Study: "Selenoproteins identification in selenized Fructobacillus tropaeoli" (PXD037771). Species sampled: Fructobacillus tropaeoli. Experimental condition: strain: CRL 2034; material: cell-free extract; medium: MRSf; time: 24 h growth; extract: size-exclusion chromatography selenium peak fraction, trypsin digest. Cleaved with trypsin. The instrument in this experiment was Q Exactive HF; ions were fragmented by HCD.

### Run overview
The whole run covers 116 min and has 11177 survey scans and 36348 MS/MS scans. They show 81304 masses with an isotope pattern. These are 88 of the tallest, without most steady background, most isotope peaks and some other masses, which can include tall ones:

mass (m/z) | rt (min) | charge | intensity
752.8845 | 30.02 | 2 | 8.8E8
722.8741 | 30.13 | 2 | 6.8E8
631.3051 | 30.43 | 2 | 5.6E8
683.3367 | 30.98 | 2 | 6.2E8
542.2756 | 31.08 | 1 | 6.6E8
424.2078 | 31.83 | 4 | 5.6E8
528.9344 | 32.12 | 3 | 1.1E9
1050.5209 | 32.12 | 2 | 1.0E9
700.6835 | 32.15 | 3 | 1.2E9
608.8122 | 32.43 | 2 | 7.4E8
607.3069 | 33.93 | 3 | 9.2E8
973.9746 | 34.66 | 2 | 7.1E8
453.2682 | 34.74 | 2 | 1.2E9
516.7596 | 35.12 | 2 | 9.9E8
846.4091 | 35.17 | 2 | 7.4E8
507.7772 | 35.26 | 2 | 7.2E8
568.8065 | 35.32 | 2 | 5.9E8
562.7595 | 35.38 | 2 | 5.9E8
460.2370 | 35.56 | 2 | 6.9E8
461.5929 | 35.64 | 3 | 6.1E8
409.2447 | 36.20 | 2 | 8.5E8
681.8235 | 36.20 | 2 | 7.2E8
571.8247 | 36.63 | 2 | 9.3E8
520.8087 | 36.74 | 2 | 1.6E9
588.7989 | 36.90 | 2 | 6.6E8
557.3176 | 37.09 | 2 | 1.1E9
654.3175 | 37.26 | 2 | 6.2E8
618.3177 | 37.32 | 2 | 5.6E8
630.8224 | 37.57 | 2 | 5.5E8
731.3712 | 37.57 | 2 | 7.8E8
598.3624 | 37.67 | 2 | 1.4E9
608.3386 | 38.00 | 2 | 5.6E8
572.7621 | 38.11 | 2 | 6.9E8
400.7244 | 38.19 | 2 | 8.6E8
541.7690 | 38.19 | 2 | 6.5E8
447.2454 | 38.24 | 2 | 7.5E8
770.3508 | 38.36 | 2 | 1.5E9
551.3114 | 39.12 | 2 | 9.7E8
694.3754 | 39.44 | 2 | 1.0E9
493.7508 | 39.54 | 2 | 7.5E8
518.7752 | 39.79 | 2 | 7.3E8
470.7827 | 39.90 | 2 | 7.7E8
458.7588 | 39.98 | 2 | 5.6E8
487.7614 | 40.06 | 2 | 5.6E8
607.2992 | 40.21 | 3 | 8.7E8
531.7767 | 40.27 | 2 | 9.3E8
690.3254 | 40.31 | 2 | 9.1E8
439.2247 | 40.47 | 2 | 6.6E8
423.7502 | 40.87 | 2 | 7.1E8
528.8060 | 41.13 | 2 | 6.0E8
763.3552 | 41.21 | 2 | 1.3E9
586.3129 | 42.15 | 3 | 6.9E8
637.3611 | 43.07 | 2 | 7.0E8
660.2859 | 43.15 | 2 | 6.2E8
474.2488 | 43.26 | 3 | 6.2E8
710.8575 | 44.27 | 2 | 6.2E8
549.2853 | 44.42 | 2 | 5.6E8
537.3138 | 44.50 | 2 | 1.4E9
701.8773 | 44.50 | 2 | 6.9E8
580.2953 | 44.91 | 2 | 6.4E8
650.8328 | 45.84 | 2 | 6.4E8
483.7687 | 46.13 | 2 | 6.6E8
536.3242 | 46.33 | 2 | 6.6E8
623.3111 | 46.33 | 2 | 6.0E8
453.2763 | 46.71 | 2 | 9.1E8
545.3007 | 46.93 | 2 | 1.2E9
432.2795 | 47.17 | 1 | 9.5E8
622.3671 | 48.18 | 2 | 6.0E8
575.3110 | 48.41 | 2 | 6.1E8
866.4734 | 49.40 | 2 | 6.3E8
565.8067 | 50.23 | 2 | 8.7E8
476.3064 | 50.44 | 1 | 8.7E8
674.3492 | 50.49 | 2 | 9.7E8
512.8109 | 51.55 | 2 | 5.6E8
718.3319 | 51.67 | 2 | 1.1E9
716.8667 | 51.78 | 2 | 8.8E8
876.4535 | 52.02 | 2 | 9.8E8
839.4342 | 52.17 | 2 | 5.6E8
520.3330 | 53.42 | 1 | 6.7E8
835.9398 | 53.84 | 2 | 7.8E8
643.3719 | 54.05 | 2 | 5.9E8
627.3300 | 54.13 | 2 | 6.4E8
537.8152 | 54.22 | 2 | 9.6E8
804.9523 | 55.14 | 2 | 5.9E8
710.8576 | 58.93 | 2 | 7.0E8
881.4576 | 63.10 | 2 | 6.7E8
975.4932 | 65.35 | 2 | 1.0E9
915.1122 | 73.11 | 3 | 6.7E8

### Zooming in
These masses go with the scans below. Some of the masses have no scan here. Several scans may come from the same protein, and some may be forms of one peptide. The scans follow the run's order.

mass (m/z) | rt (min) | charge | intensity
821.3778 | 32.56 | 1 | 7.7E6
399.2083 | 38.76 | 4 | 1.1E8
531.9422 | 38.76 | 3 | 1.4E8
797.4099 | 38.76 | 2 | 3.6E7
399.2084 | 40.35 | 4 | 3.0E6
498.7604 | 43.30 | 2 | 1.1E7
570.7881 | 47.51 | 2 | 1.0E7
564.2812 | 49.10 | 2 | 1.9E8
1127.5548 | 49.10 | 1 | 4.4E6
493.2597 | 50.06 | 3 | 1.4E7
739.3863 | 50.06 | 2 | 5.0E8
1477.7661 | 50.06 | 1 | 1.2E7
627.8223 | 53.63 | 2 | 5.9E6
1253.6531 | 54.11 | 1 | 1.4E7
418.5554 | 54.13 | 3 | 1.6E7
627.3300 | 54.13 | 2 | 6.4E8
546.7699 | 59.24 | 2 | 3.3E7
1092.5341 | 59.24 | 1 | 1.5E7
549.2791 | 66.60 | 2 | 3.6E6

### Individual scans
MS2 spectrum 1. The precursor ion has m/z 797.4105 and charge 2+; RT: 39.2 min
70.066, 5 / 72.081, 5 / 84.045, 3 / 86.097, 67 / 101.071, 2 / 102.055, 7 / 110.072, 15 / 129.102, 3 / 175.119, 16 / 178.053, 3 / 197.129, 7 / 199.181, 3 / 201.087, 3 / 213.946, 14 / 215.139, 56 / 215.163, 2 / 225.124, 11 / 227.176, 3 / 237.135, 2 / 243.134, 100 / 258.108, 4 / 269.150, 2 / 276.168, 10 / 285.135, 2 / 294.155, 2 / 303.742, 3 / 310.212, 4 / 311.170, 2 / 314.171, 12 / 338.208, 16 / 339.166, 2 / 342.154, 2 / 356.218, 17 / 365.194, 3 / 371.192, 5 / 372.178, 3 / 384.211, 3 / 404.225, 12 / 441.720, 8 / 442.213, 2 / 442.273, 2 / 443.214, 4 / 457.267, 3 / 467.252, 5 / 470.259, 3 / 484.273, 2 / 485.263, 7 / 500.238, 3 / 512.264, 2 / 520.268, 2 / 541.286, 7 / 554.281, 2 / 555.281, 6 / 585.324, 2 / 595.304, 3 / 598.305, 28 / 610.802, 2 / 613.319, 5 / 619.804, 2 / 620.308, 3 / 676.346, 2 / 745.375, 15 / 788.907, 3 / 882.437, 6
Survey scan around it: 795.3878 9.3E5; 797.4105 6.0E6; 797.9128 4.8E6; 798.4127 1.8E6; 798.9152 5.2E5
Fragment assignments:
72.081: imm(V)
84.045: imm(E-H2O)
86.097: imm(L/I)
101.071: imm(Q)
102.055: a1
110.072: imm(H)
175.119: y1
199.181: internal LL-CO
201.087: internal EA
215.139: a2
225.124: b2-H2O
227.176: internal LL
237.135: internal VH
243.134: b2
258.108: internal EAG
276.168: y2
285.135: internal HF
294.155: internal GVH
314.171: internal LEA
338.208: b3-H2O
342.154: internal HFG
356.218: b3
365.194: internal AGVH
371.192: internal LEAG
404.225: y3
441.720: y7^2+
457.267: a4
467.252: b4-H2O
485.263: b4
541.286: y4
555.281: y10^2+
585.324: a6
595.304: b6-H2O
598.305: y5
610.802: y11-H2O^2+
613.319: b6
619.804: y11^2+
620.308: y11^2+ 13C
676.346: y12^2+
745.375: y6
882.437: y7
Best hit: ELLEAGVHFGHQTR
Estimated confidence: 99%
Could also be: none close

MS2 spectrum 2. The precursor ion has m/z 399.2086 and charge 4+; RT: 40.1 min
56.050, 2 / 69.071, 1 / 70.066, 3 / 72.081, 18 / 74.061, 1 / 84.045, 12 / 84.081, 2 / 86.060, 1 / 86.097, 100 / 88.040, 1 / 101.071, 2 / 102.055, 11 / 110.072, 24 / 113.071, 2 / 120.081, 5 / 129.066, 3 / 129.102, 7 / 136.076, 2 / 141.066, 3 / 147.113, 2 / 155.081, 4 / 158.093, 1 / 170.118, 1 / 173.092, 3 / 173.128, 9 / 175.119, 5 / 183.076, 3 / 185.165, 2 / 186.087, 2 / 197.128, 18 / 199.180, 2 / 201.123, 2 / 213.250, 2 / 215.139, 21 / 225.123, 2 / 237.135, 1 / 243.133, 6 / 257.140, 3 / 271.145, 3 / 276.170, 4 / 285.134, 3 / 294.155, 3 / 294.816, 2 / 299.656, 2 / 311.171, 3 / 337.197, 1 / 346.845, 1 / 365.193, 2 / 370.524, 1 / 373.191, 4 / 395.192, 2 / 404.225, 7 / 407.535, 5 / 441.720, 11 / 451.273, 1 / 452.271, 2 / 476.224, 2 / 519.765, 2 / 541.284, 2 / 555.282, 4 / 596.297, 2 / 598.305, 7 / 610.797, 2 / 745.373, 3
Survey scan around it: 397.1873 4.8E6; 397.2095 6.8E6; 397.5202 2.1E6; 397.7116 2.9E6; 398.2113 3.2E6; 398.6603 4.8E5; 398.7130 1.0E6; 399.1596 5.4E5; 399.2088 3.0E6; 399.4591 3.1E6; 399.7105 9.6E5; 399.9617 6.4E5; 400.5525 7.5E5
Same neutral mass as scan 1, at another charge. The peaks in common include scan 1's y1, y2, y3, y4, y5, y6, y7^2+ and y10^2+.
Fragment assignments:
72.081: imm(V)
74.061: imm(T)
84.045: imm(E-H2O)
86.097: imm(L/I)
101.071: imm(Q)
102.055: a1
110.072: imm(H)
120.081: imm(F)
129.066: internal AG
158.093: y1-NH3
175.119: y1
215.139: a2
225.123: b2-H2O
237.135: internal VH
243.133: b2
257.140: internal HF-CO
271.145: y4^2+
276.170: y2
285.134: internal HF
294.155: internal GVH
294.816: y7^3+
299.656: y5^2+
346.845: y9^3+
365.193: internal AGVH
370.524: y10^3+
373.191: y6^2+
404.225: y3
441.720: y7^2+
519.765: y9^2+
541.284: y4
555.282: y10^2+
598.305: y5
610.797: y11-H2O^2+
745.373: y6
Best hit: ELLEAGVHFGHQTR
Estimated confidence: 99%
Could also be: none close

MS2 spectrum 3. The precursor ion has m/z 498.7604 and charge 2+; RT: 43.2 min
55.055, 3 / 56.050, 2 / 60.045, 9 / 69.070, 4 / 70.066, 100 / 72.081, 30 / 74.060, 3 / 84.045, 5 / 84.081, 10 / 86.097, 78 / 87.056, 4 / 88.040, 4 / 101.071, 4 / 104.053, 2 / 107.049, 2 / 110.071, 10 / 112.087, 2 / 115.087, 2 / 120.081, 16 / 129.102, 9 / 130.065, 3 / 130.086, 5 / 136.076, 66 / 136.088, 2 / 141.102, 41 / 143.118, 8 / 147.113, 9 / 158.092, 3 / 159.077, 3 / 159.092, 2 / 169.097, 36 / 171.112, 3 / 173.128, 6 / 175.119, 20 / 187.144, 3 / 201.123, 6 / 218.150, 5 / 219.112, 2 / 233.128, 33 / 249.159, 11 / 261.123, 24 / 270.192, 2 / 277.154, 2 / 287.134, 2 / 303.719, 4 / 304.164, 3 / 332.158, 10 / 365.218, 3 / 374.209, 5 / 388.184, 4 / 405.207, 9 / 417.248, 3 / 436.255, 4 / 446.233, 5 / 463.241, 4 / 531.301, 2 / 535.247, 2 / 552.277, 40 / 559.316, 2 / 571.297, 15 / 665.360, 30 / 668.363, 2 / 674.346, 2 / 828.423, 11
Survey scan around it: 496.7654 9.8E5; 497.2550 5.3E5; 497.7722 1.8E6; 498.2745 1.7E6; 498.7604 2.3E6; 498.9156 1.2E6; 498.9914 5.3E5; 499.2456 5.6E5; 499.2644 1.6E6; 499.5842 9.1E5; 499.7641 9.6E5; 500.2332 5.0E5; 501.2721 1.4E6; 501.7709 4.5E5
Fragment assignments:
70.066: imm(P)
74.060: imm(T)
84.045: imm(E-H2O)
86.097: imm(L/I)
112.087: imm(R-NH3)
120.081: imm(F)
136.076: imm(Y)
141.102: a2
158.092: y1-NH3
169.097: b2
175.119: y1
233.128: internal PY-CO
249.159: internal YI-CO
261.123: internal PY
277.154: internal YI
287.134: y2-NH3
304.164: y2
332.158: b3
374.209: internal PYI
388.184: y3-NH3
405.207: y3
463.241: y7^2+
535.247: y4-NH3
552.277: y4
665.360: y5
828.423: y6
Best hit: APYIFTER
Estimated confidence: 99%
Could also be: none close

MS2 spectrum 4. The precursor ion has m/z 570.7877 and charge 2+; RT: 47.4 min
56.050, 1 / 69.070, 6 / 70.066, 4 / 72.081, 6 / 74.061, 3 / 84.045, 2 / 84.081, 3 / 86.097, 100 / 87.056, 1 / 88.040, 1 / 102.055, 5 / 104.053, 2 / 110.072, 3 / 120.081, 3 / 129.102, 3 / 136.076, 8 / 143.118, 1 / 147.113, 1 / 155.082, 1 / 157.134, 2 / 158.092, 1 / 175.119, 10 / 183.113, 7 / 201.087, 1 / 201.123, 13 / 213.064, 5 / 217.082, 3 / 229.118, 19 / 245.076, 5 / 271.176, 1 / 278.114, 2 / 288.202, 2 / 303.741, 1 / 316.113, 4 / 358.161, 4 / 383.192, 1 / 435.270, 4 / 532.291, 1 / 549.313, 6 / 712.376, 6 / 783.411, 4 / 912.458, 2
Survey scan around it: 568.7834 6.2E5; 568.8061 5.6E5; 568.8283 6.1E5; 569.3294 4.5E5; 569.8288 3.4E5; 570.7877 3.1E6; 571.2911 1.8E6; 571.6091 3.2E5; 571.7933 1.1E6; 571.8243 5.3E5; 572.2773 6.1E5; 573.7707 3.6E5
Fragment assignments:
84.045: imm(E-H2O)
86.097: imm(L/I)
87.056: imm(N)
88.040: imm(D)
102.055: imm(E)
120.081: imm(F)
136.076: imm(Y)
158.092: y1-NH3
175.119: y1
201.087: internal EA
201.123: a2
217.082: internal DE-CO
229.118: b2
245.076: internal DE
271.176: y2-NH3
278.114: internal YN
288.202: y2
316.113: internal DEA
358.161: b3
435.270: y3
532.291: y4-NH3
549.313: y4
712.376: y5
783.411: y6
912.458: y7
Best hit: IDEAYNFIR
Estimated confidence: 99%
Could also be: none close

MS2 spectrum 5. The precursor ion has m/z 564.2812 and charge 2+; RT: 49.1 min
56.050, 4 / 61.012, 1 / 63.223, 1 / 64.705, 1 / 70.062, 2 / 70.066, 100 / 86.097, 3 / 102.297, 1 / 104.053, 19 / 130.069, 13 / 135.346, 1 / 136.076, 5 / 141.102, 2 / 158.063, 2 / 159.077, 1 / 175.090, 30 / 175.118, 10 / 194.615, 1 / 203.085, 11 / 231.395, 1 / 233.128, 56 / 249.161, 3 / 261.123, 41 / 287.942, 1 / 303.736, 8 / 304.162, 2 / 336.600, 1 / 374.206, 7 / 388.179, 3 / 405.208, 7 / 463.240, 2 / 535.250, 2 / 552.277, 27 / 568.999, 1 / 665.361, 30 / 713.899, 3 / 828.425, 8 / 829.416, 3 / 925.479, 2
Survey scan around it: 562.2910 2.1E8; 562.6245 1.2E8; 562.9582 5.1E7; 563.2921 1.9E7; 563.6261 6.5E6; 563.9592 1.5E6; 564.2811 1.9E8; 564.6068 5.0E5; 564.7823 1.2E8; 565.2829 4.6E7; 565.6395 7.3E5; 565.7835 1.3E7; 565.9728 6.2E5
Against scan 3, this peptide measures about 131.04 Da heavier. Recurring here: that scan's y1, y2, y3, y4, y5, y6 and y7^2+.
Fragment assignments:
70.066: imm(P)
86.097: imm(L/I)
104.053: imm(M)
136.076: imm(Y)
175.090: a2
175.118: y1
203.085: b2
233.128: internal PY-CO
261.123: internal PY
304.162: y2
374.206: internal PYI
388.179: y3-NH3
405.208: y3
463.240: y7^2+
535.250: y4-NH3
552.277: y4
665.361: y5
828.425: y6
925.479: y7
Best hit: MAPYIFTER
Estimated confidence: 99%
Could also be: none close

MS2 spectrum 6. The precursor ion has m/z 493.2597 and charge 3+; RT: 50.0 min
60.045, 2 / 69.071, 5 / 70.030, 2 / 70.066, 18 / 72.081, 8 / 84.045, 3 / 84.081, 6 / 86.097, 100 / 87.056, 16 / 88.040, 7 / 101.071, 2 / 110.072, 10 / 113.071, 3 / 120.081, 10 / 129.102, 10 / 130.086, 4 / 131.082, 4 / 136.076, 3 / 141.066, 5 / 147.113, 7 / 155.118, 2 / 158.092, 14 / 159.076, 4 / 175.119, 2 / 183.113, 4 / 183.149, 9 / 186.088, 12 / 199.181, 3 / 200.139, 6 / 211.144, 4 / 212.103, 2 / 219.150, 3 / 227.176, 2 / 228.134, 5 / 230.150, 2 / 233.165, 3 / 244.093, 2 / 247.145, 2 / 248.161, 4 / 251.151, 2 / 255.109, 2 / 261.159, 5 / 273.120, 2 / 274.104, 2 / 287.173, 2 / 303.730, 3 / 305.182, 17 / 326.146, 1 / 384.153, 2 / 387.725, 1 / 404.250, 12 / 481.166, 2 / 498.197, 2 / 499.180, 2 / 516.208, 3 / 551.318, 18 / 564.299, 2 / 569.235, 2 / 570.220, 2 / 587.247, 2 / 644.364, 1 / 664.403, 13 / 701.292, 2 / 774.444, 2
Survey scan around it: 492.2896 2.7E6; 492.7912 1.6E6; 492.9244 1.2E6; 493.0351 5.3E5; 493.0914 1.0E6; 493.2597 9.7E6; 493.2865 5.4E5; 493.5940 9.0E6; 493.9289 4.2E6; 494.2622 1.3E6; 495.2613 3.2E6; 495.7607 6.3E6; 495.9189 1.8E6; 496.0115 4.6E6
Fragment assignments:
60.045: imm(S)
72.081: imm(V)
84.081: imm(K-NH3)
86.097: imm(L/I)
87.056: a1
88.040: imm(D)
120.081: imm(F)
129.102: y1-H2O
130.086: y1-NH3
131.082: internal AS-CO
141.066: internal AS-H2O
147.113: y1
158.092: a2
159.076: internal AS
186.088: b2
199.181: internal IL-CO
200.139: internal NI-CO
219.150: internal FV-CO
227.176: internal IL
228.134: internal NI
230.150: y2-H2O
233.165: internal LF-CO
244.093: internal ADG
247.145: internal FV
248.161: y2
255.109: b3-H2O
261.159: internal LF
273.120: b3
274.104: internal SAD
287.173: y3-H2O
305.182: y3
326.146: b4-H2O
404.250: y4
498.197: b6-H2O
499.180: b6-NH3
516.208: b6
551.318: y5
569.235: b7-H2O
570.220: b7-NH3
587.247: b7
664.403: y6
701.292: b8
Best hit: NASADGANILFVGTK
Estimated confidence: 99%
Could also be: none close

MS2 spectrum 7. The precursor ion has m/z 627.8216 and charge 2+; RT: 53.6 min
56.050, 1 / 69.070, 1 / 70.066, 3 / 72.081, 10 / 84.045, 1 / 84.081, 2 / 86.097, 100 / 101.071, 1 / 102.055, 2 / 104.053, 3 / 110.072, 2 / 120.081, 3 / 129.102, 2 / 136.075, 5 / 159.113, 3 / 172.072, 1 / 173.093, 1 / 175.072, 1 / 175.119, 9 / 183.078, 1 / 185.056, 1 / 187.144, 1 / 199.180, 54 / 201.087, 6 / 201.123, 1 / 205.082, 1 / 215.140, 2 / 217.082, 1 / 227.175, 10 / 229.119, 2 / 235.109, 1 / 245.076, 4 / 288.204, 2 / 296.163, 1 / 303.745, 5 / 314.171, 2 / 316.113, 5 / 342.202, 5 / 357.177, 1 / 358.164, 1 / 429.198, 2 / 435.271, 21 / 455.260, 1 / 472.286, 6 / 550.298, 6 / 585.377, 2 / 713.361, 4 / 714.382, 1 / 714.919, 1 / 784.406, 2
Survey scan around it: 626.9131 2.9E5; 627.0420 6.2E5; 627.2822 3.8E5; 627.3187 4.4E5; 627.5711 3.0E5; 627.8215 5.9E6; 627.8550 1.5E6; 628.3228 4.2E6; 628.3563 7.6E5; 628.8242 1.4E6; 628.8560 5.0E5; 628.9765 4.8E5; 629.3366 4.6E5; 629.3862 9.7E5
Against scan 4, the neutral mass is about 114.07 Da heavier. The peaks in common include that scan's y1, y2 and y3.
Fragment assignments:
84.045: imm(E-H2O)
86.097: imm(L/I)
102.055: imm(E)
120.081: imm(F)
136.075: imm(Y)
173.093: internal EA-CO
175.119: y1
183.078: internal EA-H2O
199.180: a2
201.087: internal EA
201.123: internal ID-CO
217.082: internal DE-CO
227.175: b2
229.119: internal ID
235.109: internal AY
245.076: internal DE
288.204: y2
316.113: internal DEA
342.202: b3
429.198: internal IDEA
435.271: y3
550.298: y4
713.361: y5
784.406: y6
Best hit: LIDEAYN[Deamidated]FIR
Estimated confidence: 99%
Could also be: none close

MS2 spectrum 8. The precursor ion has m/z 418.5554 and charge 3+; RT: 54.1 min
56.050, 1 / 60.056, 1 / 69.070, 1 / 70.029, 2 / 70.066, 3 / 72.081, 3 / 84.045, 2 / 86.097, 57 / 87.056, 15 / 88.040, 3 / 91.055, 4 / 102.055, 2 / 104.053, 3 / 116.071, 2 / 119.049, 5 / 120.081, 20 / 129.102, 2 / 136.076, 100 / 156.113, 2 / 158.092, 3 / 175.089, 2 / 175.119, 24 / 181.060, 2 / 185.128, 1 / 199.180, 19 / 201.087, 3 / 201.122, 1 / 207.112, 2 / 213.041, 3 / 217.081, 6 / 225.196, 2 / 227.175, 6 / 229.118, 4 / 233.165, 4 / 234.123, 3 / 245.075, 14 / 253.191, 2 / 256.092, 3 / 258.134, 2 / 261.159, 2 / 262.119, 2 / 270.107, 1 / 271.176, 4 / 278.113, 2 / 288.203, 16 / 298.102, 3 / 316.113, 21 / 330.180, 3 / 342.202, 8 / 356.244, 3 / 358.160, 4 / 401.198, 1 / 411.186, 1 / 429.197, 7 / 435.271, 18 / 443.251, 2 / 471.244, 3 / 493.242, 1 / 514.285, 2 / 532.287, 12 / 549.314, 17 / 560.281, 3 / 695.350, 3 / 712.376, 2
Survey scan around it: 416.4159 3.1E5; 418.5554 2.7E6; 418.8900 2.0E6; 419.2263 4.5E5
Relative to scan 7, this peptide measures about 0.98 Da lighter. Shared peaks include that scan's b2, b3, y1, y2 and y3. Shifted by that mass: scan 7's y4 to 549.314, y5 to 712.376.
Fragment assignments:
84.045: imm(E-H2O)
86.097: imm(L/I)
87.056: imm(N)
88.040: imm(D)
102.055: imm(E)
120.081: imm(F)
136.076: imm(Y)
158.092: y1-NH3
175.119: y1
199.180: a2
201.087: internal EA
201.122: internal ID-CO
217.081: internal DE-CO
227.175: b2
229.118: internal ID
233.165: internal FI-CO
234.123: internal NF-CO
245.075: internal DE
261.159: internal FI
262.119: internal NF
271.176: y2-NH3
278.113: internal YN
288.203: y2
298.102: internal DEA-H2O
316.113: internal DEA
342.202: b3
358.160: internal IDE
429.197: internal IDEA
435.271: y3
443.251: a4
471.244: b4
532.287: y4-NH3
549.314: y4
695.350: y5-NH3
712.376: y5
Best hit: LIDEAYNFIR
Estimated confidence: 99%
Could also be: none close

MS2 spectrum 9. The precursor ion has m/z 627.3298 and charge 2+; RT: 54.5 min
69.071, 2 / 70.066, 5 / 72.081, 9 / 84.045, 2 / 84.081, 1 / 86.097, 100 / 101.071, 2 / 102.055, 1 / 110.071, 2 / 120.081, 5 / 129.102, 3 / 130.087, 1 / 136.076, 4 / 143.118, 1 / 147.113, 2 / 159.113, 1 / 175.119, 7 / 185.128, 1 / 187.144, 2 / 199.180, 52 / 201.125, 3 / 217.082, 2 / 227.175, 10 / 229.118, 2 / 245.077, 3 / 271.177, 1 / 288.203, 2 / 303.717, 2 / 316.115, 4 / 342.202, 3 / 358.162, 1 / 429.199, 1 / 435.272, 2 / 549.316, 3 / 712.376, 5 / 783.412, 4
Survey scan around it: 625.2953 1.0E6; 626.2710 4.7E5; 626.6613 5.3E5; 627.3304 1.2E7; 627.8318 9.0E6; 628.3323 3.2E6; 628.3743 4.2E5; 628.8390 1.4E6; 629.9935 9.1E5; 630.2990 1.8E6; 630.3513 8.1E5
Same neutral mass as scan 8, in a different charge state and at about the same time. Recurring here: that scan's b2, b3, y1, y2, y3, y4 and y5.
Fragment assignments:
84.045: imm(E-H2O)
86.097: imm(L/I)
102.055: imm(E)
120.081: imm(F)
136.076: imm(Y)
175.119: y1
199.180: a2
201.125: internal ID-CO
217.082: internal DE-CO
227.175: b2
229.118: internal ID
245.077: internal DE
271.177: y2-NH3
288.203: y2
316.115: internal DEA
342.202: b3
358.162: internal IDE
429.199: internal IDEA
435.272: y3
549.316: y4
712.376: y5
783.412: y6
Best hit: LIDEAYNFIR
Estimated confidence: 99%
Could also be: none close

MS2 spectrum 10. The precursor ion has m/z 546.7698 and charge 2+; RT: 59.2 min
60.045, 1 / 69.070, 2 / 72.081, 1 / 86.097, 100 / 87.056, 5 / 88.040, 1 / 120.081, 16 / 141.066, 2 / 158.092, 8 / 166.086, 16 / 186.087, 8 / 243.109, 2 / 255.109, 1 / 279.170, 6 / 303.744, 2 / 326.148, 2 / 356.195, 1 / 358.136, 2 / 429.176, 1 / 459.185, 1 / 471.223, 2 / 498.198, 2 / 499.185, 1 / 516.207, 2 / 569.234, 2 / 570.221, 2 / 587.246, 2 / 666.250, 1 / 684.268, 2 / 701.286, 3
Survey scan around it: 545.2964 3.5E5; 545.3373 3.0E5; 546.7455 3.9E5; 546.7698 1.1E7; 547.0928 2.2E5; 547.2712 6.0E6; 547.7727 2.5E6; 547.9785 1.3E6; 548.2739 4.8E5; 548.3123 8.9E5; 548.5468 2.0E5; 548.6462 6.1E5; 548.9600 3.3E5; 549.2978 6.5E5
Relative to scan 6, this peptide measures about 385.23 Da lighter. Shared peaks include that scan's b2, b6, b7 and b8. Moved by the same mass: that scan's y5 to 166.086 (y1 here), y6 to 279.170 (y2 here).
Fragment assignments:
60.045: imm(S)
86.097: imm(L/I)
87.056: a1
88.040: imm(D)
120.081: imm(F)
158.092: a2
166.086: y1
186.087: b2
243.109: internal GAN
255.109: b3-H2O
279.170: y2
326.148: b4-H2O
356.195: internal GANI
358.136: internal DGAN
459.185: b5
498.198: b6-H2O
499.185: b6-NH3
516.207: b6
569.234: b7-H2O
570.221: b7-NH3
587.246: b7
684.268: b8-NH3
701.286: b8
Best hit: NASADGANILF
Estimated confidence: 99%
Could also be: none close

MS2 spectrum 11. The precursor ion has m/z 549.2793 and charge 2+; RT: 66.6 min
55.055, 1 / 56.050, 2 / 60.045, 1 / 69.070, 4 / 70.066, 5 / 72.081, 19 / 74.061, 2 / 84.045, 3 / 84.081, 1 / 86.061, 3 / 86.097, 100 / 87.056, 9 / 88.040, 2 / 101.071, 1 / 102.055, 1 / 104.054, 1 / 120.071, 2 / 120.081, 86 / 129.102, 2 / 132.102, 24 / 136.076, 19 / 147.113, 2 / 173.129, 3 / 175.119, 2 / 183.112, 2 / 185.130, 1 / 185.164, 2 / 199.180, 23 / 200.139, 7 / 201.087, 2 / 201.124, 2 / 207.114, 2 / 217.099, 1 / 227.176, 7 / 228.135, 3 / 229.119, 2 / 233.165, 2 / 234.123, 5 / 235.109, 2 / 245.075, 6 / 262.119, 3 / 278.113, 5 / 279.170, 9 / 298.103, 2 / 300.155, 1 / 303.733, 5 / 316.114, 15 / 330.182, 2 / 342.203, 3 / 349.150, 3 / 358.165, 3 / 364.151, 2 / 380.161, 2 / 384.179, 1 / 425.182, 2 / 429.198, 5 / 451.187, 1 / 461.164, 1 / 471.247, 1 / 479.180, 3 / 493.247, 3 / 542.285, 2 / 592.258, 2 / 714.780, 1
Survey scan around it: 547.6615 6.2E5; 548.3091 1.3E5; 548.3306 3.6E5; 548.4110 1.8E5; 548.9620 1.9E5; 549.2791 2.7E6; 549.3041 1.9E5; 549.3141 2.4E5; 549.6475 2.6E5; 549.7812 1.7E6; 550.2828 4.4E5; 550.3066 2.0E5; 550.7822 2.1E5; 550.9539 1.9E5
Compared with scan 8, the neutral mass is about 156.10 Da lighter. Recurring here: scan 8's b2, b3 and b4. Moved by the same mass: scan 8's y2 to 132.102 (y1 here), y3 to 279.170 (y2 here).
Fragment assignments:
84.045: imm(E-H2O)
86.097: imm(L/I)
87.056: imm(N)
88.040: imm(D)
102.055: imm(E)
120.081: imm(F)
132.102: y1
136.076: imm(Y)
199.180: a2
201.087: internal EA
201.124: internal ID-CO
207.114: internal AY-CO
227.176: b2
229.119: internal ID
234.123: internal NF-CO
235.109: internal AY
245.075: internal DE
262.119: internal NF
278.113: internal YN
279.170: y2
298.103: internal DEA-H2O
316.114: internal DEA
342.203: b3
349.150: internal AYN
358.165: internal IDE
364.151: internal EAY
425.182: internal YNF
429.198: internal IDEA
471.247: b4
479.180: internal DEAY
542.285: b5
Best hit: LIDEAYNFI
Estimated confidence: 65%
Could also be: none close

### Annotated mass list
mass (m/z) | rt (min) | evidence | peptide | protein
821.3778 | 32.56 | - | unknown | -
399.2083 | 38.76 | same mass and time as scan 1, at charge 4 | ELLEAGVHFGHQTR | rpsB
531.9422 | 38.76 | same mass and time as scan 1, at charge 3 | ELLEAGVHFGHQTR | rpsB
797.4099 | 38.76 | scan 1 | ELLEAGVHFGHQTR | rpsB
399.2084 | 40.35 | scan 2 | ELLEAGVHFGHQTR | rpsB
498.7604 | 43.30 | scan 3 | APYIFTER | rpsB
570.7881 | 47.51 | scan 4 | IDEAYNFIR | rpsB
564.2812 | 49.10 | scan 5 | MAPYIFTER | rpsB
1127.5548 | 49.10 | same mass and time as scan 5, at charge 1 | MAPYIFTER | rpsB
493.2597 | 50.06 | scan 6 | NASADGANILFVGTK | rpsB
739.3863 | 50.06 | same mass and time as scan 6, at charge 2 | NASADGANILFVGTK | rpsB
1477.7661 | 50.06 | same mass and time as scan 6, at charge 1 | NASADGANILFVGTK | rpsB
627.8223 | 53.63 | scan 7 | LIDEAYN[Deamidated]FIR | rpsB
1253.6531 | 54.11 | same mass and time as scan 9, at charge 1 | LIDEAYNFIR | rpsB
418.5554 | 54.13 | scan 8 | LIDEAYNFIR | rpsB
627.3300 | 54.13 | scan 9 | LIDEAYNFIR | rpsB
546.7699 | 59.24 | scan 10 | NASADGANILF | rpsB
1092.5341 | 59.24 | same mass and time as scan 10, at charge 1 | NASADGANILF | rpsB
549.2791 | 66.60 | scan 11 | LIDEAYNFI (uncertain) | rpsB, if the peptide is right

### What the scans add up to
- Scans 1, 2, 3, 4, 5, 6, 7, 8, 9 and 10: 7 peptides of Small ribosomal subunit protein uS2 (rpsB, A0A3F3H1K1). These scans cover residues 8-21, 27-35 and 49-73 of its 257 residues. Scan 11 may belong here too.